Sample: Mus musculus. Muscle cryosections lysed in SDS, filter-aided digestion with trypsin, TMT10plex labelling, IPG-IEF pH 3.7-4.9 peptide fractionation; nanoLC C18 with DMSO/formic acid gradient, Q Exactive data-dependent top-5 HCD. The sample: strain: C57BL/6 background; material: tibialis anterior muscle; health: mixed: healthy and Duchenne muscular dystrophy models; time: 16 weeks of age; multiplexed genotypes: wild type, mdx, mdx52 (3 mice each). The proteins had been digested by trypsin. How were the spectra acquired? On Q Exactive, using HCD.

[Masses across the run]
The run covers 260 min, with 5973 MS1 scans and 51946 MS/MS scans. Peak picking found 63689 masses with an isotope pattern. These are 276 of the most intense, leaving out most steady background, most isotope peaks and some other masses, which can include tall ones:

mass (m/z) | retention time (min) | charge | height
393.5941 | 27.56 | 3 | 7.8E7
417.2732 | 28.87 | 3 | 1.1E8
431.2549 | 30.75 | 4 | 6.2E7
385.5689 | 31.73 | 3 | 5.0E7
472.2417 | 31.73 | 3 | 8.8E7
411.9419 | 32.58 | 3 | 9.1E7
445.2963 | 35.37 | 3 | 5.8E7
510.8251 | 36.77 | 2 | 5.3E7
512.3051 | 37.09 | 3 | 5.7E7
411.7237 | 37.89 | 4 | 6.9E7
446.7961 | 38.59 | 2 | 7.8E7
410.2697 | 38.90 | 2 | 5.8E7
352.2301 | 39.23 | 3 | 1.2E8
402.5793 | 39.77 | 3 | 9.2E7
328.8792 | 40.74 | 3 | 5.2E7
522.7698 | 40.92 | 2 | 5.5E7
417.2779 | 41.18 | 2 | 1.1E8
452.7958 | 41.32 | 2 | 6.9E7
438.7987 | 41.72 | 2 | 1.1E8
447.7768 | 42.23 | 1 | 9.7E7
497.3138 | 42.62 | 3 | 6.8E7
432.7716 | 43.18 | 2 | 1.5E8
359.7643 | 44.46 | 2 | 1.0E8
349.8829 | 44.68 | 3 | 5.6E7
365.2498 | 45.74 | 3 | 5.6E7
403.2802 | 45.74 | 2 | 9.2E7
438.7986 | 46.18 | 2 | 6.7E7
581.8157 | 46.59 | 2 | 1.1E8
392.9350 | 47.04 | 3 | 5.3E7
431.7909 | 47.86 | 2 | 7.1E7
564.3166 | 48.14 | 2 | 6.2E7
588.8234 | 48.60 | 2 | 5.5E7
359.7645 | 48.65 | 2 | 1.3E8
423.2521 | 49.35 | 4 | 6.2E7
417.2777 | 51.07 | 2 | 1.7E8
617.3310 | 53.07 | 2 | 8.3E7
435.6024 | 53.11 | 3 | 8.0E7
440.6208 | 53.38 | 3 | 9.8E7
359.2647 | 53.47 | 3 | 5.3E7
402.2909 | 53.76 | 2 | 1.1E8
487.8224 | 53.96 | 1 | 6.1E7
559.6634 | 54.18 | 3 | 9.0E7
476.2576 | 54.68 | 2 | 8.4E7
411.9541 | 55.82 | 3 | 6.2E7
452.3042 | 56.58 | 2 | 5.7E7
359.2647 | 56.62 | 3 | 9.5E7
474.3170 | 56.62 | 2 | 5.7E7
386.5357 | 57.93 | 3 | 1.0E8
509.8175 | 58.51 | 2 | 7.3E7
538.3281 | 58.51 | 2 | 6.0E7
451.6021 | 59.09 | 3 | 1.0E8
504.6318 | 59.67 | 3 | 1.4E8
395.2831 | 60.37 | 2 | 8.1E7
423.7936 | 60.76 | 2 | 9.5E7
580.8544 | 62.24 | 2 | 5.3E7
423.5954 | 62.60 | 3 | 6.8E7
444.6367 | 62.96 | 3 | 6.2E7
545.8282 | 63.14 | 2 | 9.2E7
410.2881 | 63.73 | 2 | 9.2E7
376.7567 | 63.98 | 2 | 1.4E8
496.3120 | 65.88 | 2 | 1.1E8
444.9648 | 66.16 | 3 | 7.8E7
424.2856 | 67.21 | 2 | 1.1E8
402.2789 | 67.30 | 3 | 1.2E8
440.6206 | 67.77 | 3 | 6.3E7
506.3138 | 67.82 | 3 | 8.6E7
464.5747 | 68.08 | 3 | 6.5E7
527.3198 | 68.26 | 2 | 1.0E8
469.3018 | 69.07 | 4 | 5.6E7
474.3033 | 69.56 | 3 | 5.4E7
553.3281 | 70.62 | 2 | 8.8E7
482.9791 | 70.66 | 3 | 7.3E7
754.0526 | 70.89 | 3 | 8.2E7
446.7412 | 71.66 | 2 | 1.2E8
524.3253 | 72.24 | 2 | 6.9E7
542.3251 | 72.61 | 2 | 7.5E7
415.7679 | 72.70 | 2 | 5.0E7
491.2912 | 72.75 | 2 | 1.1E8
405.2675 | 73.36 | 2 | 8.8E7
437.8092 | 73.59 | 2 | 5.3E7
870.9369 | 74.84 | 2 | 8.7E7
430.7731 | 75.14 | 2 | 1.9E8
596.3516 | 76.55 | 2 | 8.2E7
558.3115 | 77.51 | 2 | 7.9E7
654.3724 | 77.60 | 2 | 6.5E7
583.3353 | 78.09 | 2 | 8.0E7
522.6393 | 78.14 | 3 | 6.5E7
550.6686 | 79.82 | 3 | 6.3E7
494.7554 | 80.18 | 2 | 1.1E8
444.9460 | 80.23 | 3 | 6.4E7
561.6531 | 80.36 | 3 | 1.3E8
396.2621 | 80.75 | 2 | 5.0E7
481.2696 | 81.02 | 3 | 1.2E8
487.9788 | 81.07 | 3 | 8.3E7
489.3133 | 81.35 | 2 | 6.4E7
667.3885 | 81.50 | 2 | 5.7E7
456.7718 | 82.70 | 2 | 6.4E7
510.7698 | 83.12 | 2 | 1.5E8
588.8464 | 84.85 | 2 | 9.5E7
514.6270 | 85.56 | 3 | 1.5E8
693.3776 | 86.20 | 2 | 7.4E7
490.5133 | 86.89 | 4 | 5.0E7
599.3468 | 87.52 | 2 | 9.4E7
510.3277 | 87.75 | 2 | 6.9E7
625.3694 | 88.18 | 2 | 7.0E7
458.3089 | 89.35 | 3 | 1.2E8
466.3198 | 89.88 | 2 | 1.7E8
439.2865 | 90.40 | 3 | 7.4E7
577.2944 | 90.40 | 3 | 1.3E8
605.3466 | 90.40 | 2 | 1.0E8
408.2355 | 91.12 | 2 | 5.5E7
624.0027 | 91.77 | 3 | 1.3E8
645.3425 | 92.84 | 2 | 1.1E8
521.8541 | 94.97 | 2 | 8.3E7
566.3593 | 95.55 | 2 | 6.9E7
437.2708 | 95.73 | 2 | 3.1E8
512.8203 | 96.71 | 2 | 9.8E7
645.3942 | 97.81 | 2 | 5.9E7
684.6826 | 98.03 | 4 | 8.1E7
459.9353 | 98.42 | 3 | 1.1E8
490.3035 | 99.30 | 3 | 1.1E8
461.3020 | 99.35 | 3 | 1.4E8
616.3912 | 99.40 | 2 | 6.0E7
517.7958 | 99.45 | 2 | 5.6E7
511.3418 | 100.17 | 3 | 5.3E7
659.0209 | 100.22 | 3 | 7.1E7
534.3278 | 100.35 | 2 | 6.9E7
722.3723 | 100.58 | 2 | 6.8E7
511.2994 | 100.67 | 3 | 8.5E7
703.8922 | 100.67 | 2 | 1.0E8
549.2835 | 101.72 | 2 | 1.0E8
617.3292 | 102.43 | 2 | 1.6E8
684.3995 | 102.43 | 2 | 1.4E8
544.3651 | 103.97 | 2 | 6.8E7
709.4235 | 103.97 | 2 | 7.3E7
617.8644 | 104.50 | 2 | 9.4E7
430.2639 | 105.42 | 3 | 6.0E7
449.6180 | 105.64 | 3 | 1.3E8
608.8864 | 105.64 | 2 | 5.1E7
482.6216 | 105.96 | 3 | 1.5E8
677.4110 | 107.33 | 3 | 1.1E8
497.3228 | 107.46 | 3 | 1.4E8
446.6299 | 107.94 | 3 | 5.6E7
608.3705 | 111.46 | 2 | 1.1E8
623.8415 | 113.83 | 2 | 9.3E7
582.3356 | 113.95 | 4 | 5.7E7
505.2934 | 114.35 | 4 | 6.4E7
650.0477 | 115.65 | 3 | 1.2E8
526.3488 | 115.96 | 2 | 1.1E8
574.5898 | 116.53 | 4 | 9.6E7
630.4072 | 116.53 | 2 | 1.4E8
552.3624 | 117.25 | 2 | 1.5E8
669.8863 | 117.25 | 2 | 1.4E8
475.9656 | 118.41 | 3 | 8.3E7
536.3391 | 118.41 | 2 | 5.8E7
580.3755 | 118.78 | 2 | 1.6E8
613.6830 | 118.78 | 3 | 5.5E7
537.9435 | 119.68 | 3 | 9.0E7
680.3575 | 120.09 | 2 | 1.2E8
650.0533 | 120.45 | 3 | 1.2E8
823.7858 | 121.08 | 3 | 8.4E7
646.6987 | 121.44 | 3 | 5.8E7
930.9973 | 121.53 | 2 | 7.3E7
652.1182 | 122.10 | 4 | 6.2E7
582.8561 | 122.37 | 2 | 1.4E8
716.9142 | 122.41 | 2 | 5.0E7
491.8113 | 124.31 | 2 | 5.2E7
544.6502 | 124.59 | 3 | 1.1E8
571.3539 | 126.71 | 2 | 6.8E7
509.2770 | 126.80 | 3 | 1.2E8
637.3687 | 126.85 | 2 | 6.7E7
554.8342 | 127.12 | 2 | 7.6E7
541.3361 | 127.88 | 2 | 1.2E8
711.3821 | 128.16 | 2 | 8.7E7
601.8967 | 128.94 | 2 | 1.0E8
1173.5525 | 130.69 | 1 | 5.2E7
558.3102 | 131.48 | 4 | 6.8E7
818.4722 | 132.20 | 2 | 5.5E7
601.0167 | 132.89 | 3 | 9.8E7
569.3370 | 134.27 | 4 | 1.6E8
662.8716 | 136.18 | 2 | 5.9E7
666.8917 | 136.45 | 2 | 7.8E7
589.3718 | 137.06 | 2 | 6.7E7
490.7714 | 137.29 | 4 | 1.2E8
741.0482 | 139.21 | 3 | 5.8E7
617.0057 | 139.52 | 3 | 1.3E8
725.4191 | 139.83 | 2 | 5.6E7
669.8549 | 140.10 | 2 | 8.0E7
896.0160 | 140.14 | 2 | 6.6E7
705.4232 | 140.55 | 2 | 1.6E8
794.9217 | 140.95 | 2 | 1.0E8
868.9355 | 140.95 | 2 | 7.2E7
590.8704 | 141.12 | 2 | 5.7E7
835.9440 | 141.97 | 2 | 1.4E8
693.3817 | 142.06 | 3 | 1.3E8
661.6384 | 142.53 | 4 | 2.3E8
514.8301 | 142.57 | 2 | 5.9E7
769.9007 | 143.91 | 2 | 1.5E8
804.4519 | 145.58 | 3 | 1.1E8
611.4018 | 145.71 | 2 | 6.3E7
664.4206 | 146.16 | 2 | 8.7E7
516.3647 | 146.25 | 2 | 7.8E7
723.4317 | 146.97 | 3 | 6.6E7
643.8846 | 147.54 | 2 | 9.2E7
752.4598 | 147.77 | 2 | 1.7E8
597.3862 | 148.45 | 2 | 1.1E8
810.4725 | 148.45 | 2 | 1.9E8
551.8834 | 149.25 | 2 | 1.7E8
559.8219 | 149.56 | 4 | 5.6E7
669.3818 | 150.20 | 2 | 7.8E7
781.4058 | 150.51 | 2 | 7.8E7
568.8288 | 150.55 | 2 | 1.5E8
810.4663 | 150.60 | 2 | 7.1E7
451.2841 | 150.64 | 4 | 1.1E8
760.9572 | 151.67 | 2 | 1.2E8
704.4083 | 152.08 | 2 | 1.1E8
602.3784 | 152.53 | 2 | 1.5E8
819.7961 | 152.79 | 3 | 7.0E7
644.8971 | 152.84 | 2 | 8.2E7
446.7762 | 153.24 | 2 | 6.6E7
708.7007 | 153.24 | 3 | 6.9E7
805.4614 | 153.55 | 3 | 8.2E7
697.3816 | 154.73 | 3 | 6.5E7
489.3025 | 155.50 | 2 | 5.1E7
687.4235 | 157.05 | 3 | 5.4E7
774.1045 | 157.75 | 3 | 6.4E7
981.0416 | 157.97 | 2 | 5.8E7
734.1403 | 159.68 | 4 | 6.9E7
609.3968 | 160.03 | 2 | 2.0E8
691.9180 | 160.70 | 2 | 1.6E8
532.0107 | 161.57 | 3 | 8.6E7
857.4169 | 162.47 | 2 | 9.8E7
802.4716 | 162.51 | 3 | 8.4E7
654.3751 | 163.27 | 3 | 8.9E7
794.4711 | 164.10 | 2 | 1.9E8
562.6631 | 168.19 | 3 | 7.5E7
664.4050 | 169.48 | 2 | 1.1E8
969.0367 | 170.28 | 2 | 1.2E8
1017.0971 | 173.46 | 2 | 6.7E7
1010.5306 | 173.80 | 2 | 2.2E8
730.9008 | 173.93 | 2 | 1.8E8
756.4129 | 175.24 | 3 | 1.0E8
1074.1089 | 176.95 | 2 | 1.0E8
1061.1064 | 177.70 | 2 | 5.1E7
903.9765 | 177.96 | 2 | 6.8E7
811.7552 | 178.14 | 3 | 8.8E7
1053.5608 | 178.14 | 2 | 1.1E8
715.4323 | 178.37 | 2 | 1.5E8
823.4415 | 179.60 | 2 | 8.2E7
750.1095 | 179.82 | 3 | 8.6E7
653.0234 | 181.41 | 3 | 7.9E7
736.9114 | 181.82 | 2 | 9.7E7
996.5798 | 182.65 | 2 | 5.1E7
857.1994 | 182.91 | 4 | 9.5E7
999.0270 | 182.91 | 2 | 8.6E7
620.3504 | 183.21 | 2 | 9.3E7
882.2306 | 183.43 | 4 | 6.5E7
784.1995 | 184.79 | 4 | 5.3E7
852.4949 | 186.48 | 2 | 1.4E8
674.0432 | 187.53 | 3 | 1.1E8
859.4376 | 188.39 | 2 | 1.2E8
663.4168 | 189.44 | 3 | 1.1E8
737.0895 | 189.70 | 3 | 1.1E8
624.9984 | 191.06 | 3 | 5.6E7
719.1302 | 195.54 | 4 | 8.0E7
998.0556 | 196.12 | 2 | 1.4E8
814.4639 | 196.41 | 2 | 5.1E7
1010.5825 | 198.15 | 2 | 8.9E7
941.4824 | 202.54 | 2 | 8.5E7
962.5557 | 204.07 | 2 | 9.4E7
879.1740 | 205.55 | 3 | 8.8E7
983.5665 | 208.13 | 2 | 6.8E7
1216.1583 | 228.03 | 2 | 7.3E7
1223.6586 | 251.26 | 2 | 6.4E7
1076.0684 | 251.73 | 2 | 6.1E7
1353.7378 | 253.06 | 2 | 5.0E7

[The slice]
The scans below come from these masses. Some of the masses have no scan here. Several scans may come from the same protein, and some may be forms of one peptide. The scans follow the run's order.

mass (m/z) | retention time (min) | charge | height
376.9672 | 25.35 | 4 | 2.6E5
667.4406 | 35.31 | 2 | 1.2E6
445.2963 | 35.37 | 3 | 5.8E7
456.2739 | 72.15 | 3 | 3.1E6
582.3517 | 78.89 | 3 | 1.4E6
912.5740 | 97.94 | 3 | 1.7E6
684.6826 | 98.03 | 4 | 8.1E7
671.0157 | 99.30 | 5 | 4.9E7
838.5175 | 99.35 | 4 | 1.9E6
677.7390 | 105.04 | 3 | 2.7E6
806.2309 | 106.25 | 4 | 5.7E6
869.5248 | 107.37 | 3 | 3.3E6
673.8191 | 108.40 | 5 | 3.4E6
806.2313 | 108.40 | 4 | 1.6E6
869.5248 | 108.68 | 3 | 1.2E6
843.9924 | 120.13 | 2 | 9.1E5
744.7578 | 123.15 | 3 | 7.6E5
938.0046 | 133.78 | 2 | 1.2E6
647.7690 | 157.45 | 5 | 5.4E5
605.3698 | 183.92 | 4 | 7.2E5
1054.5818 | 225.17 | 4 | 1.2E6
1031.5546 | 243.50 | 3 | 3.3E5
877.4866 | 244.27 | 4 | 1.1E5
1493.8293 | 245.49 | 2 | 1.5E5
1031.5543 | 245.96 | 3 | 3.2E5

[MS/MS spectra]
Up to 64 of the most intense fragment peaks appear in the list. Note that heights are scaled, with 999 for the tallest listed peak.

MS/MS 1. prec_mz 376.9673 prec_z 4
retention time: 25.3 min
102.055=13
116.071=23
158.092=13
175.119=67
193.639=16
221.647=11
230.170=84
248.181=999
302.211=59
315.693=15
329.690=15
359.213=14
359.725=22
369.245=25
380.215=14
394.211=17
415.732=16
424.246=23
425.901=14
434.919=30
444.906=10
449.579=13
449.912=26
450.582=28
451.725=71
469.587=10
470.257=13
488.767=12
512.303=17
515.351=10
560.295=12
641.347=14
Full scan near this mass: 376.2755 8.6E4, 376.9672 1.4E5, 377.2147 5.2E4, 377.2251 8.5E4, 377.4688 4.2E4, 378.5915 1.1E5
Explained peaks: y1 175.119, y3^2 302.211, y4^2 359.725, y5^2 424.246, y6^2 488.767, y7^2 560.295, b1^2 193.639, b3^2 329.690, b4^2 394.211, b5^2 451.725, y1-NH3 158.092, y2-NH3 515.351, y5-NH3^2 415.732, b2-NH3 512.303, b3-NH3 641.347, immonium E 102.055, whole tag 230.170
Peptide: [TMT6plex]-RE[Methyl]EEDAK[TMT6plex]R - 75%; or [TMT6plex]-REE[Methyl]EDAK[TMT6plex]R - 10%
These differ only in where the modification sits.
Source protein: Troponin T, fast skeletal muscle (Tnnt3, Q9QZ47)

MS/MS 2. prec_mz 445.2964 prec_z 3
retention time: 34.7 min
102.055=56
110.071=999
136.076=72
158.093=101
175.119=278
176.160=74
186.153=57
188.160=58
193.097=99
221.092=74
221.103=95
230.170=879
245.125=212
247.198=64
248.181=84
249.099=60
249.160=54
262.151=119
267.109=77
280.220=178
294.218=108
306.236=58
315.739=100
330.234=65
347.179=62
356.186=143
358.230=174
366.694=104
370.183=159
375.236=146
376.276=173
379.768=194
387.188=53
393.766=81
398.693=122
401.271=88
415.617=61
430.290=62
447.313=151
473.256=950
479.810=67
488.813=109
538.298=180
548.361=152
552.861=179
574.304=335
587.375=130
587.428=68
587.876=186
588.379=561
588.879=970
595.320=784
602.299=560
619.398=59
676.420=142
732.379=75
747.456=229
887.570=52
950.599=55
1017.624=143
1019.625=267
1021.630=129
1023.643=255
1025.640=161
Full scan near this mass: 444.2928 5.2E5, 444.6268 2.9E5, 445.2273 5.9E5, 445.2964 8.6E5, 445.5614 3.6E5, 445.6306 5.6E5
Explained peaks: y1 376.276, y2 447.313, y3 548.361, y4 619.398, y5 676.420, y6 747.456, b1 587.428, b1^2 294.218, b4^2 393.766, b5 887.570, b6^2 479.810, y2-NH3 430.290, whole tag 230.170
Peptide: [TMT6plex]-K[TMT6plex]AGATAK[TMT6plex] - 90%
Source protein: Troponin T, fast skeletal muscle (Tnnt3, Q9QZ47)

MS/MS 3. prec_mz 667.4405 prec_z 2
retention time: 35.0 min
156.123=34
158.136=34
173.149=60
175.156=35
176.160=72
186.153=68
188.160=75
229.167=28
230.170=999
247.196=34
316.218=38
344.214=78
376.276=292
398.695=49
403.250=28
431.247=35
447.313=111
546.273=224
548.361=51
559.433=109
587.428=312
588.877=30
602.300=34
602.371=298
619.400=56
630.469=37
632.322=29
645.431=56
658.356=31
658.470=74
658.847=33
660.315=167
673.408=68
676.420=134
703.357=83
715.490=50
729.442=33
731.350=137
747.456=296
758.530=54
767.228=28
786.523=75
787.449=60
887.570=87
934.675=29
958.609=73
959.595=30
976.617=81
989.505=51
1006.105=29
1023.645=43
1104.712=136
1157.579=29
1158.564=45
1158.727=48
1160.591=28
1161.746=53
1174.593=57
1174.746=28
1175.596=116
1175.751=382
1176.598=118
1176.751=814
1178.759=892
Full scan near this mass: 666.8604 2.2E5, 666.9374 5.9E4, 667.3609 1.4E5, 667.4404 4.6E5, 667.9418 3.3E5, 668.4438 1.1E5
Same neutral mass as scan 2, at another charge and at about the same time. Shared peaks include scan 2's b1, b5, y1, y2, y3, y4, y5 and y6.
Explained peaks: y1 376.276, y2 447.313, y3 548.361, y4 619.400, y5 676.420, y6 747.456, b1 587.428, b2 658.470, b3 715.490, b4 786.523, b5 887.570, b6 958.609, y4-NH3 602.371, y6-H2O 729.442, a1 559.433, a2 630.469, a4 758.530, whole tag 230.170
Peptide: [TMT6plex]-K[TMT6plex]AGATAK[TMT6plex] - 99%
Source protein: Troponin T, fast skeletal muscle (Tnnt3, Q9QZ47)
Probably co-isolated: [TMT6plex]-NSDNAPEK[TMT6plex]/2 at m/z 666.86, with b2 431.247, b3 546.273, b4 660.315, y4 673.408, b5 731.350, y5 787.449, y7 989.505

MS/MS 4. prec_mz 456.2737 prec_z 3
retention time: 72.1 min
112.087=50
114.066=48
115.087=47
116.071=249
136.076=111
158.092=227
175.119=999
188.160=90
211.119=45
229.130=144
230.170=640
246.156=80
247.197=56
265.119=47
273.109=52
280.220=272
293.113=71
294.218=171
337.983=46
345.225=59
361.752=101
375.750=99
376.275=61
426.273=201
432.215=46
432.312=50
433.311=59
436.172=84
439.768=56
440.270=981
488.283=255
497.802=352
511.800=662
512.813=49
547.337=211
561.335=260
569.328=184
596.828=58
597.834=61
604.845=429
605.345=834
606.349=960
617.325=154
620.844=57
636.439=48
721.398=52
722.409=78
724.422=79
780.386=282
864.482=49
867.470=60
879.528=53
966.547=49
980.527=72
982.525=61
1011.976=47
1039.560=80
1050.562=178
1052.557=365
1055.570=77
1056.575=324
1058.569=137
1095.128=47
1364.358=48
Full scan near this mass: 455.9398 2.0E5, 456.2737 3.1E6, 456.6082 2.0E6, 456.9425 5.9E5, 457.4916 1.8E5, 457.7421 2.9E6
Explained peaks: y1 175.119, y2 246.156, y3 345.225, y4 488.283, y5 617.325, y6 780.386, b1^2 294.218, b2^2 375.750, b3 879.528, b3^2 440.270, b4^2 511.800, b5^2 561.335, y1-NH3 158.092, y2-NH3 229.130, int YEE[Methyl] 436.172, immonium R-NH3 112.087, immonium Y 136.076, whole tag 230.170
Peptide: [TMT6plex]-K[TMT6plex]YEE[Methyl]VAR - 90%
Source protein: Tropomyosin beta chain (Tpm2, P58774) (or a close relative)

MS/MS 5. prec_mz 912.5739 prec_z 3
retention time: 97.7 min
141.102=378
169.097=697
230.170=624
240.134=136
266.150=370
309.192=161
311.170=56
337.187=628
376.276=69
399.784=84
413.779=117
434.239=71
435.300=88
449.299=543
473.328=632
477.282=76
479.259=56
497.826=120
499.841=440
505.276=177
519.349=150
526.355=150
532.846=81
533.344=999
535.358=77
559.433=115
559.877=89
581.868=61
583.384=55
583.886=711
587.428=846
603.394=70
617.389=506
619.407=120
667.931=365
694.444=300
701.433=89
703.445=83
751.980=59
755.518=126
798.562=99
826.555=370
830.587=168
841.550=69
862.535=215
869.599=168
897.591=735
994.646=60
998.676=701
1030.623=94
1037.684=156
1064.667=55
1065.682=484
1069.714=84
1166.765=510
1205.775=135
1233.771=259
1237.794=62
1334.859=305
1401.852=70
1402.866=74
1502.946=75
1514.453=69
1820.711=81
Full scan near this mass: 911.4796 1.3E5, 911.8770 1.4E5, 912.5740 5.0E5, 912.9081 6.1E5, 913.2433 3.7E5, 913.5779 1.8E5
Explained peaks: y1 376.276, y2 473.328, y3 830.587, y5 998.676, y5^2 499.841, y6 1069.714, y6^2 535.358, y7 1166.765, y7^2 583.886, y8 1237.794, y8^2 619.407, y9 1334.859, y9^2 667.931, y10^2 703.445, y11 1502.946, y11^2 751.980, b1 587.428, b3 755.518, b4 826.555, b4^2 413.779, b5 897.591, b5^2 449.299, b6 994.646, b6^2 497.826, b7 1065.682, b7^2 533.344, b8^2 581.868, b9 1233.771, b9^2 617.389, b11 1401.852, b11^2 701.433, a1 559.433, a4 798.562, a5 869.599, a7 1037.684, a9 1205.775, int PA-CO 141.102, int PA 169.097, int PAA 240.134, int PAP 266.150, int PAAA 311.170, int APAP 337.187, int PAPAP 434.239, int PAAAPA 479.259, int PAPAPA 505.276, int PAK[TMT6plex] 526.355, int PAPAK[TMT6plex] 694.444, whole tag 230.170, b11 iso1 1402.866
Peptide: [TMT6plex]-K[TMT6plex]PAAAPAPAPAPAPAPAK[TMT6plex]PK[TMT6plex] - 99%
Source protein: Myosin light chain 1/3, skeletal muscle isoform (Myl1, P05977)

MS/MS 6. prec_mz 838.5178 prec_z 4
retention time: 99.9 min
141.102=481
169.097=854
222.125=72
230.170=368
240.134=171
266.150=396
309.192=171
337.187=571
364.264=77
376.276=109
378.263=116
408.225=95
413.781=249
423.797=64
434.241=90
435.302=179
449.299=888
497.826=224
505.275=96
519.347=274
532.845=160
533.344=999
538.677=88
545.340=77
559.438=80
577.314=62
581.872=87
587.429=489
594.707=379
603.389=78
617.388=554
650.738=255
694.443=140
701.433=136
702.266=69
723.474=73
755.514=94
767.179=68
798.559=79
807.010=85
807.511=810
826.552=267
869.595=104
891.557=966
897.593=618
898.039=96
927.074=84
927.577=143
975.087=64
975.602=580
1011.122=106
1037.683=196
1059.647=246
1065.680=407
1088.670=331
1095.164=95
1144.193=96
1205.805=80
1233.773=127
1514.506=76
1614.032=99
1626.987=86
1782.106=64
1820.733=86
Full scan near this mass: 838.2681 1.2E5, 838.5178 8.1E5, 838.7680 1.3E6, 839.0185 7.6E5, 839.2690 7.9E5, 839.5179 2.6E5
Compared with scan 5, this peptide measures about 615.34 Da heavier. The peaks in common include that scan's b6^2, b7, b7^2, b8^2, b9, b9^2, b11^2 and y1. Shifted by that mass, divided by the ion's charge: that scan's y2 to 1088.670 (y5 here), y5^2 to 807.511 (y8^2 here), y7 to 1782.106 (y10 here), y7^2 to 891.557 (y10^2 here), y8^2 to 927.074 (y11^2 here).
Explained peaks: y1 376.276, y5 1088.670, y6^2 723.474, y8^2 807.511, y8^3 538.677, y10 1782.106, y10^2 891.557, y10^3 594.707, y11^2 927.074, y12^2 975.602, y12^3 650.738, y13^2 1011.122, y14^2 1059.647, y15^2 1095.164, b1 587.429, b3 755.514, b3^2 378.263, b4 826.552, b4^2 413.781, b5 897.593, b5^2 449.299, b6^2 497.826, b7 1065.680, b7^2 533.344, b8^2 581.872, b9 1233.773, b9^2 617.388, b11^2 701.433, a1 559.438, a4 798.559, a5 869.595, a7 1037.683, int PA-CO 141.102, int PA 169.097, int PAA 240.134, int PAP 266.150, int APAP 337.187, int PAAAP 408.225, int PAPAP 434.241, int PAPAPA 505.275, int PAPAK[TMT6plex] 694.443, whole tag 230.170, y11^2 iso1 927.577
Peptide: [TMT6plex]-K[TMT6plex]PAAAPAPAPAPAPAPAK[TMT6plex]PK[TMT6plex]EEK[TMT6plex] - 99%
Source protein: Myosin light chain 1/3, skeletal muscle isoform (Myl1, P05977)

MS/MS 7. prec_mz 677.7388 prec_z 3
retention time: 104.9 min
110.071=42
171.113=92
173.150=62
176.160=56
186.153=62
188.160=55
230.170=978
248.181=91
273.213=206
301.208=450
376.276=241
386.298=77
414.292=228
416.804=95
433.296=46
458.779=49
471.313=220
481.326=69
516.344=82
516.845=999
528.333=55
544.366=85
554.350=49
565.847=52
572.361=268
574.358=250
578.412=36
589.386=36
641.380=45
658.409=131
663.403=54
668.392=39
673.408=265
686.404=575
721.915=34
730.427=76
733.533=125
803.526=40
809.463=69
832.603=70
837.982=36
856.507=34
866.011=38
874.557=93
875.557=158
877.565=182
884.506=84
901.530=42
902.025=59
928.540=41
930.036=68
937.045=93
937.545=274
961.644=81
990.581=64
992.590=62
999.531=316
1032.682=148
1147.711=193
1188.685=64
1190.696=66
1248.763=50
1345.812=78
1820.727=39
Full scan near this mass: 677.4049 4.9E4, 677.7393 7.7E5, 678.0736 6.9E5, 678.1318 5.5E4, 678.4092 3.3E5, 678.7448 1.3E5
Explained peaks: y1 376.276, y2 733.533, y3 832.603, y3^2 416.804, y4 961.644, y4^2 481.326, y5 1032.682, y5^2 516.845, y6 1147.711, y6^2 574.358, y7 1248.763, y8 1345.812, y8^2 673.408, y9^2 730.427, y11^2 809.463, y12^2 866.011, b1 301.208, b2 414.292, b3 471.313, b4 572.361, b5 686.404, b7 884.506, b8 999.531, y6-NH3^2 565.847, y9-NH3^2 721.915, b4-H2O 554.350, b5-H2O 668.392, a1 273.213, a2 386.298, a4 544.366, a5 658.409, a7 856.507, int LG 171.113, whole tag 230.170
Peptide: [TMT6plex]-ALGTNPTN[Deamidated]AEVK[TMT6plex]K[TMT6plex] - 99%
Source protein: Myosin light chain 1/3, skeletal muscle isoform (Myl1, P05977)

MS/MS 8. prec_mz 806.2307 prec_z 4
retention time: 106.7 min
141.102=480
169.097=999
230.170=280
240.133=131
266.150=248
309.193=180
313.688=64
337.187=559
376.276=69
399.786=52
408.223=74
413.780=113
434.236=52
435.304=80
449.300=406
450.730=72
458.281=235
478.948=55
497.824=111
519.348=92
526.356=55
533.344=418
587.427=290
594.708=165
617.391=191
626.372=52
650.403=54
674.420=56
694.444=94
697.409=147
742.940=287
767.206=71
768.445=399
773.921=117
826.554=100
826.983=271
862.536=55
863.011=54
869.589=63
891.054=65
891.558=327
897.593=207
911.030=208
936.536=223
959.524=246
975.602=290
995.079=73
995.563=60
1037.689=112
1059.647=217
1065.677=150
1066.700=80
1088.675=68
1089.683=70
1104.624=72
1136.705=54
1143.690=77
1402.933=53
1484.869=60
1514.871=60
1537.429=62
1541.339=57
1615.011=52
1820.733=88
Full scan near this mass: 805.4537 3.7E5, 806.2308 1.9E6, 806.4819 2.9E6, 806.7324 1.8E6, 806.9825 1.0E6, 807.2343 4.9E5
Against scan 6, the neutral mass is about 129.15 Da lighter. Recurring here: scan 6's b4^2, b5, b5^2, b6^2, b7, b7^2, b9^2 and y1. Moved by the same mass, divided by the ion's charge: that scan's y5 to 959.524, y8^2 to 742.940, y10^2 to 826.983, y12^2 to 911.030, y14^2 to 995.079.
Explained peaks: y1 376.276, y5 959.524, y8 1484.869, y8^2 742.940, y10^2 826.983, y12^2 911.030, y14^2 995.079, b1 587.427, b4 826.554, b4^2 413.780, b5 897.593, b5^2 449.300, b6^2 497.824, b7 1065.677, b7^2 533.344, b9^2 617.391, a5 869.589, a7 1037.689, int PAA 240.133, int PAP 266.150, int APAP 337.187, int PAAAP 408.223, int PAPAP 434.236, int PAK[TMT6plex] 526.356, int PAPAK[TMT6plex] 694.444, whole tag 230.170
Peptide: [TMT6plex]-K[TMT6plex]PAAAPAPAPAPAPAPAK[TMT6plex]PK[Succinyl]EEK[TMT6plex] - 80%
Source protein: Myosin light chain 1/3, skeletal muscle isoform (Myl1, P05977), if the peptide is right

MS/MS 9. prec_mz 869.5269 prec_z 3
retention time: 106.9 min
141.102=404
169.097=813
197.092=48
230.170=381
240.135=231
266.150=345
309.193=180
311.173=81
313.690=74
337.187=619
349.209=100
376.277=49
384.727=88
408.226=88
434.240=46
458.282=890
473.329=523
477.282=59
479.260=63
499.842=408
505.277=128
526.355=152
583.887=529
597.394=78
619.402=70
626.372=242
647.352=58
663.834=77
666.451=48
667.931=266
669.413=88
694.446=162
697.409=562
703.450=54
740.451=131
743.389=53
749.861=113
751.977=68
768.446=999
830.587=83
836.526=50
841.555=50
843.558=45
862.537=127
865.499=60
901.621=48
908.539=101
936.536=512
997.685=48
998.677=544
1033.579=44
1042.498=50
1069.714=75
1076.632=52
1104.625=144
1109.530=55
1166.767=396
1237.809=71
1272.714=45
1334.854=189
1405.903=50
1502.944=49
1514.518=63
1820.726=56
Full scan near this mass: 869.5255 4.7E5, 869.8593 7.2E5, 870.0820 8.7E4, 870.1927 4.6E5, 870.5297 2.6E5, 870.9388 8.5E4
Relative to scan 5, this peptide measures about 129.14 Da lighter. Shared peaks include that scan's y7^2, y8, y8^2, y9, y9^2, y10^2, y11 and y11^2. Moved by the same mass, divided by the ion's charge: that scan's b1 to 458.282, b3 to 626.372, b4 to 697.409, b4^2 to 349.209, b5 to 768.446.
Explained peaks: y1 376.277, y2 473.329, y3 830.587, y4 901.621, y5 998.677, y5^2 499.842, y6 1069.714, y7 1166.767, y7^2 583.887, y8 1237.809, y8^2 619.402, y9 1334.854, y9^2 667.931, y10 1405.903, y10^2 703.450, y11 1502.944, y11^2 751.977, b1 458.282, b3 626.372, b3^2 313.690, b4 697.409, b4^2 349.209, b5 768.446, b5^2 384.727, b6 865.499, b7 936.536, b8 1033.579, b9 1104.625, b11 1272.714, a4 669.413, a5 740.451, a7 908.539, a9 1076.632, int PA-CO 141.102, int PA 169.097, int PAA 240.135, int PAP 266.150, int PAAA 311.173, int APAP 337.187, int PAAAP 408.226, int PAPAP 434.240, int PAAAPA 479.260, int PAPAPA 505.277, int PAK[TMT6plex] 526.355, int APAK[TMT6plex] 597.394, int PAPAK[TMT6plex] 694.446, whole tag 230.170
Peptide: [TMT6plex]-K[Succinyl]PAAAPAPAPAPAPAPAK[TMT6plex]PK[TMT6plex] - 90%
Source protein: Myosin light chain 1/3, skeletal muscle isoform (Myl1, P05977)

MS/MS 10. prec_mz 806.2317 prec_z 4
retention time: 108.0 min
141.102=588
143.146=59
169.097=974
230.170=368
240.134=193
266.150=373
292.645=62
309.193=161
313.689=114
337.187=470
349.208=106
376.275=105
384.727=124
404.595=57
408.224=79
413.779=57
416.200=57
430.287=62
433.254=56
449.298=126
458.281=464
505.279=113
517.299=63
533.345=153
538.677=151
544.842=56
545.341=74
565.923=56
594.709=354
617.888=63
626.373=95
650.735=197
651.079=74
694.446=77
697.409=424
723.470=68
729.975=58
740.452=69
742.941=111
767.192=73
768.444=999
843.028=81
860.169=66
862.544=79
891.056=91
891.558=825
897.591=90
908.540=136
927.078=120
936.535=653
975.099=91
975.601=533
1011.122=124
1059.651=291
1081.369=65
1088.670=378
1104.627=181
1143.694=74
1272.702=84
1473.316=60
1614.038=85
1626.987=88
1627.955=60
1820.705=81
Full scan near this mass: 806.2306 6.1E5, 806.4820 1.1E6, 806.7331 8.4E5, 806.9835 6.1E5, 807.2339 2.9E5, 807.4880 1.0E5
Against scan 6, the neutral mass is about 129.14 Da lighter. Recurring here: scan 6's y8^3, y10^2, y10^3, y11^2, y12^2, y12^3, y13^2 and y14^2. Moved by the same mass, divided by the ion's charge: that scan's b1 to 458.281, b3 to 626.373, b3^2 to 313.689, b4 to 697.409, b4^2 to 349.208.
Explained peaks: y1 376.275, y5 1088.670, y5^2 544.842, y6^2 723.470, y8^3 538.677, y9^2 843.028, y10^2 891.558, y10^3 594.709, y11^2 927.078, y12^2 975.601, y12^3 650.735, y13^2 1011.122, y14^2 1059.651, y16^2 1143.694, b1 458.281, b3 626.373, b3^2 313.689, b4 697.409, b4^2 349.208, b5 768.444, b5^2 384.727, b6^2 433.254, b7 936.535, b8^2 517.299, b9 1104.627, a1 430.287, a5 740.452, a7 908.540, int PA-CO 141.102, int PA 169.097, int PAA 240.134, int PAP 266.150, int APAP 337.187, int PAAAP 408.224, int PAPAPA 505.279, int PAPAK[TMT6plex] 694.446, whole tag 230.170, y5^2 iso1 545.341, y12^3 iso1 651.079
Peptide: [TMT6plex]-K[Succinyl]PAAAPAPAPAPAPAPAK[TMT6plex]PK[TMT6plex]EEK[TMT6plex] - 90%
Source protein: Myosin light chain 1/3, skeletal muscle isoform (Myl1, P05977)

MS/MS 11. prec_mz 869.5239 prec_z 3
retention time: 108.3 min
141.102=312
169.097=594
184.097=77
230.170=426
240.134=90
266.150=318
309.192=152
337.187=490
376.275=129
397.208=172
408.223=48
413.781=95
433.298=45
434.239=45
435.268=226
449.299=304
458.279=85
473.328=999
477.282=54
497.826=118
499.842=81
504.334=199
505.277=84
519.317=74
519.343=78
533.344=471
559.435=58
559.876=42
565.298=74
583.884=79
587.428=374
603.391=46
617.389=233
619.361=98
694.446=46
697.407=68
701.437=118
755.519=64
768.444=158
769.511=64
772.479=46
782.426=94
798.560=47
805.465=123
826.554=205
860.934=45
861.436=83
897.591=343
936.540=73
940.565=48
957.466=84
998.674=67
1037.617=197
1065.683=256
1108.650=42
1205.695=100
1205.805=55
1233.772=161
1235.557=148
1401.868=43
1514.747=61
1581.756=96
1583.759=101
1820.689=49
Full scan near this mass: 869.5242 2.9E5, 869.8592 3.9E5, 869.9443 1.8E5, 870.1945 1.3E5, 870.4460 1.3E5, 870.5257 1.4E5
Compared with scan 5, this peptide measures about 129.15 Da lighter. Shared peaks include scan 5's b6^2, b7, b7^2, b9, b9^2, b11, y1 and y2. Moved by the same mass, divided by the ion's charge: that scan's y3 to 701.437, y5^2 to 435.268, y6 to 940.565, y7 to 1037.617, y7^2 to 519.317.
Explained peaks: y1 376.275, y2 473.328, y3 701.437, y4 772.479, y5^2 435.268, y6 940.565, y7 1037.617, y7^2 519.317, y8 1108.650, b1 587.428, b3 755.519, b4 826.554, b4^2 413.781, b5 897.591, b5^2 449.299, b6^2 497.826, b7 1065.683, b7^2 533.344, b9 1233.772, b9^2 617.389, b11 1401.868, a1 559.435, a4 798.560, int PA-CO 141.102, int PA 169.097, int PAA 240.134, int PAP 266.150, int APAP 337.187, int PAK[Succinyl] 397.208, int PAAAP 408.223, int PAPAP 434.239, int PAPAPA 505.277, int PAPAK[Succinyl] 565.298, whole tag 230.170
Peptide: [TMT6plex]-K[TMT6plex]PAAAPAPAPAPAPAPAK[Succinyl]PK[TMT6plex] - 85%
Source protein: Myosin light chain 1/3, skeletal muscle isoform (Myl1, P05977)

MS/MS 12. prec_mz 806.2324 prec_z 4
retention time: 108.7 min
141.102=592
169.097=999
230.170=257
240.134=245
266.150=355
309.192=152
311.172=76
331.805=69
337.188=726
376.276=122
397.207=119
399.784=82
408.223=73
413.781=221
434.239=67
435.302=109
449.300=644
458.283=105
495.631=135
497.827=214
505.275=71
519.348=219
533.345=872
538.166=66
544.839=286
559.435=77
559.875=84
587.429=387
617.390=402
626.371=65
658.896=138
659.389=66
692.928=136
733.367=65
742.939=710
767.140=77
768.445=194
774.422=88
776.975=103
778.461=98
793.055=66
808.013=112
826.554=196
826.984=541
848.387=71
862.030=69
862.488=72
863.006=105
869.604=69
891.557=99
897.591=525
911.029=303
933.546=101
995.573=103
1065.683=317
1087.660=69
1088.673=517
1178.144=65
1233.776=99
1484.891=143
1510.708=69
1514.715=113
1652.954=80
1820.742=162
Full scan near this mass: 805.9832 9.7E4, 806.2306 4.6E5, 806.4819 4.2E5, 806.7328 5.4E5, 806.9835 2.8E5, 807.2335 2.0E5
Same precursor as scan 10. A modification may sit on another residue here, which would move the fragments between the two sites. The peaks in common include that scan's y1, y5 and y5^2.
Explained peaks: y1 376.276, y5 1088.673, y5^2 544.839, y6^2 658.896, y8^2 742.939, y8^3 495.631, y9^2 778.461, y10 1652.954, y10^2 826.984, y12^2 911.029, b1 587.429, b4 826.554, b4^2 413.781, b5 897.591, b5^2 449.300, b6^2 497.827, b7 1065.683, b7^2 533.345, b9 1233.776, b9^2 617.390, b11-NH3^2 692.928, a1 559.435, a5 869.604, int PA-CO 141.102, int PA 169.097, int PAA 240.134, int PAP 266.150, int PAAA 311.172, int APAP 337.188, int PAK[Succinyl] 397.207, int PAAAP 408.223, int PAPAP 434.239, int PAPAPA 505.275, whole tag 230.170, y6^2 iso1 659.389
Peptide: [TMT6plex]-K[TMT6plex]PAAAPAPAPAPAPAPAK[Succinyl]PK[TMT6plex]EEK[TMT6plex] - 90%
Source protein: Myosin light chain 1/3, skeletal muscle isoform (Myl1, P05977)

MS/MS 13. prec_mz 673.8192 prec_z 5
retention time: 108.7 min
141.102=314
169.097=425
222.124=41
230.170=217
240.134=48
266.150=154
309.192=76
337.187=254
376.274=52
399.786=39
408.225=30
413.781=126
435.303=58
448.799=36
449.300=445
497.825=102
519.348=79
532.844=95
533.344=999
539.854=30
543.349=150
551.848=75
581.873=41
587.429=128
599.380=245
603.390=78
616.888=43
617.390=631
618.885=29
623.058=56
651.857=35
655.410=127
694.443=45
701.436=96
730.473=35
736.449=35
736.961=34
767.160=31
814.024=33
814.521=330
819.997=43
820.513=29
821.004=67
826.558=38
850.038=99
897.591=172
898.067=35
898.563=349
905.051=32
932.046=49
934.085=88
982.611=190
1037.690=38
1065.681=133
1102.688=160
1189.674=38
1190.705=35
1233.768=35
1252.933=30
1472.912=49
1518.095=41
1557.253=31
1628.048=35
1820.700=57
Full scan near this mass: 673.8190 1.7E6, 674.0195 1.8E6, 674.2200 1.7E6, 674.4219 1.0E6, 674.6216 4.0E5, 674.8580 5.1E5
Against scan 6, this peptide measures about 14.02 Da heavier. The peaks in common include that scan's b6^2, b7, b7^2, b8^2, b9, b9^2, b11^2 and y1. Moved by the same mass, divided by the ion's charge: scan 6's y5 to 1102.688, y6^2 to 730.473, y8^2 to 814.521, y8^3 to 543.349, y10^2 to 898.563.
Explained peaks: y1 376.274, y5 1102.688, y5^2 551.848, y6^2 730.473, y8 1628.048, y8^2 814.521, y8^3 543.349, y9^2 850.038, y10^2 898.563, y10^3 599.380, y11^2 934.085, y11^3 623.058, y12^2 982.611, y12^3 655.410, b1 587.429, b4 826.558, b4^2 413.781, b5 897.591, b5^2 449.300, b6^2 497.825, b7 1065.681, b7^2 533.344, b8^2 581.873, b9 1233.768, b9^2 617.390, b11^2 701.436, a7 1037.690, int PA-CO 141.102, int PA 169.097, int PAA 240.134, int PAP 266.150, int APAP 337.187, int PAAAP 408.225, int PAPAK[TMT6plex] 694.443, whole tag 230.170
Peptide: [TMT6plex]-K[TMT6plex]PAAAPAPAPAPAPAPAK[TMT6plex]PK[TMT6plex]EE[Methyl]K[TMT6plex] - 80%; or [TMT6plex]-K[TMT6plex]PAAAPAPAPAPAPAPAK[TMT6plex]PK[TMT6plex]E[Methyl]EK[TMT6plex] - 10%
These differ only in where the modification sits.
Source protein: Myosin light chain 1/3, skeletal muscle isoform (Myl1, P05977)

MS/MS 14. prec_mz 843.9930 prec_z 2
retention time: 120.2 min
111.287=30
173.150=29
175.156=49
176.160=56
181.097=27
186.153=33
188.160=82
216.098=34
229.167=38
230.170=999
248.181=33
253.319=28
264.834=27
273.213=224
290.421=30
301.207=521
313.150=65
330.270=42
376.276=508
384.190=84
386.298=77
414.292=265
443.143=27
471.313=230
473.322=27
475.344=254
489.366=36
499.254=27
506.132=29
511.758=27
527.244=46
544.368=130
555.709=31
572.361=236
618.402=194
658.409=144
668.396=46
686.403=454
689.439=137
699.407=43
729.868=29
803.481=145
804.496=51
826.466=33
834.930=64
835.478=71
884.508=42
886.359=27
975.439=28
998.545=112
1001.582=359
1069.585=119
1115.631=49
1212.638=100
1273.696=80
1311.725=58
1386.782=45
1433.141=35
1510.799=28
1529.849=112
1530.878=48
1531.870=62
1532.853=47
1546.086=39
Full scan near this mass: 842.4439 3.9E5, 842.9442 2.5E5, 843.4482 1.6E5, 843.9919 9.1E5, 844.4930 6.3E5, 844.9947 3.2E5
Against scan 7, the neutral mass is about 344.22 Da lighter. Recurring here: that scan's b1, b2, b3, b4, b5, b7 and y1. Shifted by that mass: that scan's y6 to 803.481 (y5 here), y8 to 1001.582 (y7 here).
Explained peaks: y1 376.276, y2 475.344, y3 618.402, y4 689.439, y5 803.481, y7 1001.582, y8 1115.631, y10 1273.696, y11 1386.782, b1 301.207, b2 414.292, b3 471.313, b4 572.361, b5 686.403, b7 884.508, b8 998.545, b9 1069.585, b10 1212.638, b5-H2O 668.396, a1 273.213, a2 386.298, a4 544.368, a5 658.409, precursor-NH3^2 835.478, int TN 216.098, int TNP 313.150, int PTNA 384.190, int PTNAE[Methyl] 527.244, whole tag 230.170, y5 iso1 804.496
Peptide: [TMT6plex]-ALGTNPTNAE[Methyl]VK[TMT6plex] - 90%
Source protein: Myosin light chain 1/3, skeletal muscle isoform (Myl1, P05977)

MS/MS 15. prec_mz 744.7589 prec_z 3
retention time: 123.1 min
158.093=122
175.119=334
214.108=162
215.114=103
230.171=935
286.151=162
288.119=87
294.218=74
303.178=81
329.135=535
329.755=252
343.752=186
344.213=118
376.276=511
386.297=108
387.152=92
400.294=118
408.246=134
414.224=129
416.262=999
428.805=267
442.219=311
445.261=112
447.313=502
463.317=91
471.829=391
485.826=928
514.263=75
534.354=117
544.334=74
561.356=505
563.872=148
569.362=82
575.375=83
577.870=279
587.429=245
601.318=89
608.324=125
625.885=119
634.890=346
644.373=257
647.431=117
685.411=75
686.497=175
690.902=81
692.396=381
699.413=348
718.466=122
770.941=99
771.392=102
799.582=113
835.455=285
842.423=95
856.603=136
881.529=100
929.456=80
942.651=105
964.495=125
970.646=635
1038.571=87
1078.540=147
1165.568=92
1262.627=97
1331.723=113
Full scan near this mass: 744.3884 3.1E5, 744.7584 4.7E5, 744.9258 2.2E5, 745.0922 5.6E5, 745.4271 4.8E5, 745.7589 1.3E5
Explained peaks: y1 376.276, y2 447.313, y3 561.356, y4 692.396, y5 835.455, y6 964.495, y7 1078.540, y8 1165.568, y9 1262.627, b1 587.429, b1^2 294.218, b2 686.497, b2^2 343.752, b3 799.582, b3^2 400.294, b4 856.603, b4^2 428.805, b5 970.646, b5^2 485.826, b6^2 534.354, b7^2 577.870, b8^2 634.890, b9^2 699.413, b10^2 770.941, y3-NH3 544.334, b7-NH3^2 569.362, b8-H2O^2 625.885, b9-NH3^2 690.902, a5 942.651, int NEE[Methyl] 387.152, whole tag 230.171
Peptide: [TMT6plex]-K[TMT6plex]VLGNPSNEE[Methyl]MNAK[TMT6plex] - 90%
Source protein: Myosin light chain 1/3, skeletal muscle isoform (Myl1, P05977)

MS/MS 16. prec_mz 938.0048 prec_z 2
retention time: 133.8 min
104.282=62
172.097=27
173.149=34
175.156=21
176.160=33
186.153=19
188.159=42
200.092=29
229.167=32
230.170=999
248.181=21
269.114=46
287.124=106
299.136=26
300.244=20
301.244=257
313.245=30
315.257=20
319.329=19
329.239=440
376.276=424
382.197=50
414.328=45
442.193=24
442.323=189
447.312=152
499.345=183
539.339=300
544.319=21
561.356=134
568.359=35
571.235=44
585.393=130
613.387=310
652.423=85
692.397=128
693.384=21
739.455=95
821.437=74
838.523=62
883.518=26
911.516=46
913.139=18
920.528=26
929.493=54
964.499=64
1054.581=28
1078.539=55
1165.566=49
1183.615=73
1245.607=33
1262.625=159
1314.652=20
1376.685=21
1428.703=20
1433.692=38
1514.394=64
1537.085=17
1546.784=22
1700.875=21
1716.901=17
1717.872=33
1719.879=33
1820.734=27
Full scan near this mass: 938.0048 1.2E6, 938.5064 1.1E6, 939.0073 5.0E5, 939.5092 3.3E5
Against scan 15, the neutral mass is about 357.26 Da lighter. Recurring here: that scan's y1, y2, y3, y4, y6, y7, y8 and y9. Shifted by that mass: scan 15's b2 to 329.239 (b1 here), b3 to 442.323 (b2 here), b4 to 499.345 (b3 here), b5 to 613.387 (b4 here).
Explained peaks: y1 376.276, y2 447.312, y3 561.356, y4 692.397, y5 821.437, y6 964.499, y7 1078.539, y8 1165.566, y9 1262.625, y11 1433.692, y12 1546.784, b1 329.239, b2 442.323, b3 499.345, b4 613.387, b7 911.516, b8 1054.581, b9 1183.615, b10 1314.652, b11 1428.703, y9-NH3 1245.607, a1 301.244, a2 414.328, a4 585.393, a7 883.518, precursor-NH3^2 929.493, int NPS 299.136, int PSNE[Methyl] 442.193, int PSNE[Methyl]E 571.235, whole tag 230.170
Peptide: [TMT6plex]-VLGNPSNE[Methyl]EMNAK[TMT6plex] - 90%
Source protein: Myosin light chain 1/3, skeletal muscle isoform (Myl1, P05977)

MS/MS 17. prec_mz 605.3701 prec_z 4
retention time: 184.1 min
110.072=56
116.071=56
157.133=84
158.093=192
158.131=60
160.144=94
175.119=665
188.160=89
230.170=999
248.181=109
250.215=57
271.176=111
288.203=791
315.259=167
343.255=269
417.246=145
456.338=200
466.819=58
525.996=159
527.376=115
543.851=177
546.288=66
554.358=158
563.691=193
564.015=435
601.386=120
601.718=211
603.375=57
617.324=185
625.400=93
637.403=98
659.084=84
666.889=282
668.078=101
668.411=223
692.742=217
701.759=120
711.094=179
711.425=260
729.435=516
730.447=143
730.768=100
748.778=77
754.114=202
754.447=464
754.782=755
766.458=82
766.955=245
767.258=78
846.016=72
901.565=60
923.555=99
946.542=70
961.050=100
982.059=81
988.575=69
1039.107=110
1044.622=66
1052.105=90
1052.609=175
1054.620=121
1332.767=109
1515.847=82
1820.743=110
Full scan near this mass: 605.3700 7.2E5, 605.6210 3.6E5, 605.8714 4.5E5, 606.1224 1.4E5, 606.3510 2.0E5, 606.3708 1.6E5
Explained peaks: no ion series assigned
Peptide: unassigned

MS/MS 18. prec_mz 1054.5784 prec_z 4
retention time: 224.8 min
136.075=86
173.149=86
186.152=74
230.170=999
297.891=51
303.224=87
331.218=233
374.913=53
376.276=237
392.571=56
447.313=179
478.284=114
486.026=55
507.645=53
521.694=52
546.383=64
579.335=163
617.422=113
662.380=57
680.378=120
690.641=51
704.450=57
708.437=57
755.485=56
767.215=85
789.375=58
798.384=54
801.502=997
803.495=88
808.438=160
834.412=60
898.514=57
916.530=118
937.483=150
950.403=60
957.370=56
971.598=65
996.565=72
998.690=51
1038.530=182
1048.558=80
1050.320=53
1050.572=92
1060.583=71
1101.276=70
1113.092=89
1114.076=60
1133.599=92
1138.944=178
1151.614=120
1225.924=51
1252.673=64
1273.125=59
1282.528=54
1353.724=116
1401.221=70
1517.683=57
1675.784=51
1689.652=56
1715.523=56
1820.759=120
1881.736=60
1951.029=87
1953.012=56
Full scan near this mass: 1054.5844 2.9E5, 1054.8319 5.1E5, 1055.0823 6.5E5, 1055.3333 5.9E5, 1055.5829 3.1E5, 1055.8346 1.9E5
Explained peaks: y1 376.276, y2 447.313, y3 546.383, y4 617.422, y5 704.450, y6 801.502, y7 916.530, y10^2 708.437, y15^2 1060.583, b1 331.218, b2 478.284, b3 579.335, b4 680.378, b5 808.438, b6 937.483, b7 1038.530, b8 1151.614, b9 1252.673, b15^2 1048.558, b16^2 1113.092, b24^3 1138.944, y7-H2O 898.514, b4-H2O 662.380, b8-H2O 1133.599, a1 303.224, precursor-NH3^4 1050.320, whole tag 230.170, precursor-NH3^4 iso1 1050.572
Peptide: [TMT6plex]-TFTTQETITNAETAK[TMT6plex]EWFLEAAK[TMT6plex]DPSAVAK[TMT6plex] - 99%
Source protein: Glucose-6-phosphate isomerase (Gpi, P06745)

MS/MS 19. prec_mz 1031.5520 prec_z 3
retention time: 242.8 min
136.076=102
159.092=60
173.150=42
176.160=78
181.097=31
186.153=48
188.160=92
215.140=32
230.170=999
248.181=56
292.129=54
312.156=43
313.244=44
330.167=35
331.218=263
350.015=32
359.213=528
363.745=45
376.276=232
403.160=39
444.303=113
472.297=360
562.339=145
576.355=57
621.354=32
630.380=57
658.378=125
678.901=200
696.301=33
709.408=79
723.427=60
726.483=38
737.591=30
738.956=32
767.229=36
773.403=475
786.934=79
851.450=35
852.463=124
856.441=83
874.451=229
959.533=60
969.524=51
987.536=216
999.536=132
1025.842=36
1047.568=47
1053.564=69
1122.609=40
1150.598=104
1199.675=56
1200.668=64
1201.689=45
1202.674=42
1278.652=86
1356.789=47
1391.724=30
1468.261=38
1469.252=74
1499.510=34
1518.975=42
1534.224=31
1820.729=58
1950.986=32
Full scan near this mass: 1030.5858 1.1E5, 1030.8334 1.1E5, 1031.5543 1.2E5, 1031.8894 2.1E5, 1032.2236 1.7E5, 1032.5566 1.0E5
Explained peaks: y1 376.276, y3 562.339, y4 709.408, y5 852.463, y6 999.536, y7 1356.789, y7^2 678.901, y9^2 786.934, y10^2 851.450, y13^2 1053.564, b1 359.213, b2 472.297, b3 658.378, b4 773.403, b5 874.451, b6 987.536, b7 1150.598, b8 1278.652, b9 1391.724, b13^2 1047.568, b5-H2O 856.441, b6-H2O 969.524, a1 331.218, a2 444.303, a3 630.380, a6 959.533, a7 1122.609, int TL 215.140, int YQ 292.129, int DTL-H2O 312.156, int DTL 330.167, int WDT 403.160, immonium Y 136.076, immonium W 159.092, whole tag 230.170
Peptide: [TMT6plex]-ELWDTLYQLETDK[TMT6plex]FE[Methyl]FGEK[TMT6plex] - 65%; or [TMT6plex]-ELWDTLYQLETDK[TMT6plex]FEFGE[Methyl]K[TMT6plex] - 25%
These differ only in where the modification sits.
Source protein: Troponin T, fast skeletal muscle (Tnnt3, Q9QZ47)

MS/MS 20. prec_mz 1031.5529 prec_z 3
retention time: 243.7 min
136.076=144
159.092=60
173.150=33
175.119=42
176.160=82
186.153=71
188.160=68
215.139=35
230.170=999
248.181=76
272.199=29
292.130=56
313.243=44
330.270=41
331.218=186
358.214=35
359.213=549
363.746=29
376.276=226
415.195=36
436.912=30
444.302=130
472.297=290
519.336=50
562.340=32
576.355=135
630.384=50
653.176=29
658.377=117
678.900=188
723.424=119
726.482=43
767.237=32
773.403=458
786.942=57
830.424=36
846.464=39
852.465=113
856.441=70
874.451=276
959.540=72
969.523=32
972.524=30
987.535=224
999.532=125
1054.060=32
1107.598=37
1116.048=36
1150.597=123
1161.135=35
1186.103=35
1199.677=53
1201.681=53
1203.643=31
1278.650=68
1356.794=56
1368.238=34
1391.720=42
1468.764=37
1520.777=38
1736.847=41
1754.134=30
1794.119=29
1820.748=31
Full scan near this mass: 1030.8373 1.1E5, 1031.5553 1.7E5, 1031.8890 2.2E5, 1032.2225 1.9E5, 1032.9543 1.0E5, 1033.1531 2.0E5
Explained peaks: y1 376.276, y2 519.336, y3 576.355, y4 723.424, y5 852.465, y6 999.532, y7 1356.794, y7^2 678.900, y9^2 786.942, b1 359.213, b2 472.297, b3 658.377, b4 773.403, b5 874.451, b6 987.535, b7 1150.597, b8 1278.650, b10 1520.777, b12 1736.847, b5-H2O 856.441, b6-H2O 969.523, a1 331.218, a2 444.302, a3 630.384, a5 846.464, a6 959.540, int TL 215.139, int YQ 292.130, int LWD 415.195, immonium Y 136.076, immonium W 159.092, whole tag 230.170
Peptide: [TMT6plex]-ELWDTLYQLETDK[TMT6plex]FEFGE[Methyl]K[TMT6plex] - 90%
Source protein: Troponin T, fast skeletal muscle (Tnnt3, Q9QZ47)

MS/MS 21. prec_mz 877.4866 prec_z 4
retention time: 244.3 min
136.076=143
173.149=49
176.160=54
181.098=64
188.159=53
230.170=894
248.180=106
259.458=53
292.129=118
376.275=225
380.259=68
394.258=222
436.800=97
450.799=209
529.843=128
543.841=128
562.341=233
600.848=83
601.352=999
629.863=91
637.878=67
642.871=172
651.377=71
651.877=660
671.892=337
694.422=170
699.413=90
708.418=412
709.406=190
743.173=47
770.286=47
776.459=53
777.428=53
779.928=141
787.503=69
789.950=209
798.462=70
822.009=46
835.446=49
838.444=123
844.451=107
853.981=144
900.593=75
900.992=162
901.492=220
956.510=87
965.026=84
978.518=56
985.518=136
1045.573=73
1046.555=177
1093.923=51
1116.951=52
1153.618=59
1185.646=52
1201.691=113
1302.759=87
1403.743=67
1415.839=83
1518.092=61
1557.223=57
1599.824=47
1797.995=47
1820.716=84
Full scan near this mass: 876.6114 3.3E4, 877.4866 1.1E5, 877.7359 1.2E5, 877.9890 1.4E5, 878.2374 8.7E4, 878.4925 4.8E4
Explained peaks: y1 376.275, y3 562.341, y4 709.406, y5 838.444, y6 985.518, y7^2 671.892, y9^2 779.928, y10^2 844.451, y11^2 900.992, y12^2 965.026, y13^2 1046.555, y15^2 1153.618, b3 787.503, b3^2 394.258, b4 900.593, b4^2 450.799, b5^2 543.841, b6 1201.691, b6^2 601.352, b7^2 651.877, b8 1415.839, b8^2 708.418, b9^2 789.950, b10^2 853.981, y10-H2O^2 835.446, y12-NH3^2 956.510, b7-H2O^2 642.871, b8-H2O^2 699.413, int YQ 292.129, immonium Y 136.076, whole tag 230.170, y11^2 iso1 901.492
Peptide: [TMT6plex]-AK[TMT6plex]ELWDTLYQLETDK[TMT6plex]FEFGEK[TMT6plex] - 99%
Source protein: Troponin T, fast skeletal muscle (Tnnt3, Q9QZ47)

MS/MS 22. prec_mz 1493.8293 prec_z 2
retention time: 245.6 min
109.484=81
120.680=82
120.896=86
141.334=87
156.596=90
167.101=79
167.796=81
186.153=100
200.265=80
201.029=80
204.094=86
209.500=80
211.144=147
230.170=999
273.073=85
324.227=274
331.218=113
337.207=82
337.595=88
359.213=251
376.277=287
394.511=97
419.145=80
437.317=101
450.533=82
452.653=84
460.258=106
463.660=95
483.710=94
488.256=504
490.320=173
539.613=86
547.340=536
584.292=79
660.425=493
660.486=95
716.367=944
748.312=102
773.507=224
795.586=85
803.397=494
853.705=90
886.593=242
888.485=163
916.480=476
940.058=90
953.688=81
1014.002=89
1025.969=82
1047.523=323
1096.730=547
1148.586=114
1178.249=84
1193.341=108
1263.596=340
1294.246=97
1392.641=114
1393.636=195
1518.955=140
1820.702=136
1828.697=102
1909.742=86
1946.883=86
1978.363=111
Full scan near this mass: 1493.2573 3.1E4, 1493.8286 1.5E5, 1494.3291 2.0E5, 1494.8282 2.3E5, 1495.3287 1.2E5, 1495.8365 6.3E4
Explained peaks: y1 376.277, y2 490.320, y3 547.340, y4 660.425, y5 773.507, y6 886.593, y8 1096.730, b1 359.213, b2 488.256, b4 716.367, b5 803.397, b6 916.480, b7 1047.523, b9 1263.596, b10 1392.641, a1 331.218, a2 460.258, a6 888.485, int PI 211.144, int PIL 324.227, int PILI 437.317, whole tag 230.170
Peptide: [TMT6plex]-EELDSLMTDETIANVPILILGNK[TMT6plex] - 99%
Source protein: Small COPII coat GTPase SAR1B (Sar1b, Q9CQC9)

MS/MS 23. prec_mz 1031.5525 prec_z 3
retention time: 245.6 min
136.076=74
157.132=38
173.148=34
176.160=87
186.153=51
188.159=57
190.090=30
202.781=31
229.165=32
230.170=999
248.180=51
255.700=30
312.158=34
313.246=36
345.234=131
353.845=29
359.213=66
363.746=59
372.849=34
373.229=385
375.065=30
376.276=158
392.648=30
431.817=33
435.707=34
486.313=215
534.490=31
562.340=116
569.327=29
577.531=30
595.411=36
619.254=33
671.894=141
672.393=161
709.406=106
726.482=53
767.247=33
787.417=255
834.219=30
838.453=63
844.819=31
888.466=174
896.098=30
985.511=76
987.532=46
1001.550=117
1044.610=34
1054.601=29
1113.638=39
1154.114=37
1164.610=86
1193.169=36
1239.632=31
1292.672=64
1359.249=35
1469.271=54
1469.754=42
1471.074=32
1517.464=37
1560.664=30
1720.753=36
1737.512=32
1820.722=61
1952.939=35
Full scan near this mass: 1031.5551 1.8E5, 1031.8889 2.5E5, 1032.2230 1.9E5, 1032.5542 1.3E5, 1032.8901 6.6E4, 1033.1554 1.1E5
Against scan 21, this peptide measures about 414.28 Da lighter. Recurring here: that scan's y1, y3, y4, y5, y6 and y7^2. Shifted by that mass: scan 21's b3 to 373.229 (b1 here), b4 to 486.313 (b2 here), b6 to 787.417 (b4 here), b8 to 1001.550 (b6 here).
Explained peaks: y1 376.276, y3 562.340, y4 709.406, y5 838.453, y6 985.511, y7^2 671.894, b1 373.229, b2 486.313, b3 672.393, b4 787.417, b5 888.466, b6 1001.550, b7 1164.610, b8 1292.672, a1 345.234, immonium Y 136.076, whole tag 230.170
Peptide: [TMT6plex]-E[Methyl]LWDTLYQLETDK[TMT6plex]FEFGEK[TMT6plex] - 90%
Source protein: Troponin T, fast skeletal muscle (Tnnt3, Q9QZ47)

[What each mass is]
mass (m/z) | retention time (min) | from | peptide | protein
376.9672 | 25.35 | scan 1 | [TMT6plex]-RE[Methyl]EEDAK[TMT6plex]R (site uncertain) | Tnnt3
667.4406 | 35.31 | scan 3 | [TMT6plex]-K[TMT6plex]AGATAK[TMT6plex] | Tnnt3
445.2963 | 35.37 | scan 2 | [TMT6plex]-K[TMT6plex]AGATAK[TMT6plex] | Tnnt3
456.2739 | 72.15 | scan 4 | [TMT6plex]-K[TMT6plex]YEE[Methyl]VAR | Tpm2 (or a close relative)
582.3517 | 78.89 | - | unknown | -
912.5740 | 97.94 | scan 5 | [TMT6plex]-K[TMT6plex]PAAAPAPAPAPAPAPAK[TMT6plex]PK[TMT6plex] | Myl1
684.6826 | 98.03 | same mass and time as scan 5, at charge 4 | [TMT6plex]-K[TMT6plex]PAAAPAPAPAPAPAPAK[TMT6plex]PK[TMT6plex] | Myl1
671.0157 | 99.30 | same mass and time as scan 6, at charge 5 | [TMT6plex]-K[TMT6plex]PAAAPAPAPAPAPAPAK[TMT6plex]PK[TMT6plex]EEK[TMT6plex] | Myl1
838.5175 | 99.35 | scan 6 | [TMT6plex]-K[TMT6plex]PAAAPAPAPAPAPAPAK[TMT6plex]PK[TMT6plex]EEK[TMT6plex] | Myl1
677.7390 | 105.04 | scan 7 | [TMT6plex]-ALGTNPTN[Deamidated]AEVK[TMT6plex]K[TMT6plex] | Myl1
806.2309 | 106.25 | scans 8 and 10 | [TMT6plex]-K[Succinyl]PAAAPAPAPAPAPAPAK[TMT6plex]PK[TMT6plex]EEK[TMT6plex] | Myl1
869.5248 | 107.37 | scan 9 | [TMT6plex]-K[Succinyl]PAAAPAPAPAPAPAPAK[TMT6plex]PK[TMT6plex] | Myl1
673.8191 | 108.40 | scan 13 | [TMT6plex]-K[TMT6plex]PAAAPAPAPAPAPAPAK[TMT6plex]PK[TMT6plex]EE[Methyl]K[TMT6plex] (site uncertain) | Myl1
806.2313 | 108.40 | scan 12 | [TMT6plex]-K[TMT6plex]PAAAPAPAPAPAPAPAK[Succinyl]PK[TMT6plex]EEK[TMT6plex] | Myl1
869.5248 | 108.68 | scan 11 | [TMT6plex]-K[TMT6plex]PAAAPAPAPAPAPAPAK[Succinyl]PK[TMT6plex] | Myl1
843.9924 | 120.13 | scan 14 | [TMT6plex]-ALGTNPTNAE[Methyl]VK[TMT6plex] | Myl1
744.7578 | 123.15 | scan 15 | [TMT6plex]-K[TMT6plex]VLGNPSNEE[Methyl]MNAK[TMT6plex] | Myl1
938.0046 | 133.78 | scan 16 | [TMT6plex]-VLGNPSNE[Methyl]EMNAK[TMT6plex] | Myl1
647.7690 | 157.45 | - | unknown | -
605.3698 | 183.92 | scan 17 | unknown | -
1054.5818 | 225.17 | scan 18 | [TMT6plex]-TFTTQETITNAETAK[TMT6plex]EWFLEAAK[TMT6plex]DPSAVAK[TMT6plex] | Gpi
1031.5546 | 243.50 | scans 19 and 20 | [TMT6plex]-ELWDTLYQLETDK[TMT6plex]FEFGE[Methyl]K[TMT6plex] | Tnnt3
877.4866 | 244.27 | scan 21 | [TMT6plex]-AK[TMT6plex]ELWDTLYQLETDK[TMT6plex]FEFGEK[TMT6plex] | Tnnt3
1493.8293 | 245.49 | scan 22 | [TMT6plex]-EELDSLMTDETIANVPILILGNK[TMT6plex] | Sar1b
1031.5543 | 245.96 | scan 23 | [TMT6plex]-E[Methyl]LWDTLYQLETDK[TMT6plex]FEFGEK[TMT6plex] | Tnnt3

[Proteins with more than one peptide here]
- Scans 1, 2, 3, 19, 20, 21 and 23: 4 peptides of Troponin T, fast skeletal muscle (Tnnt3, Q9QZ47). These scans cover residues 142-149, 214-234 and 258-264 of its 272 residues.
- Scans 5, 6, 7, 9, 10, 11, 12, 13, 14, 15 and 16: 6 peptides of Myosin light chain 1/3, skeletal muscle isoform (Myl1, P05977). These scans cover residues 9-31 and 75-100 of its 188 residues. Scan 8 may belong here too.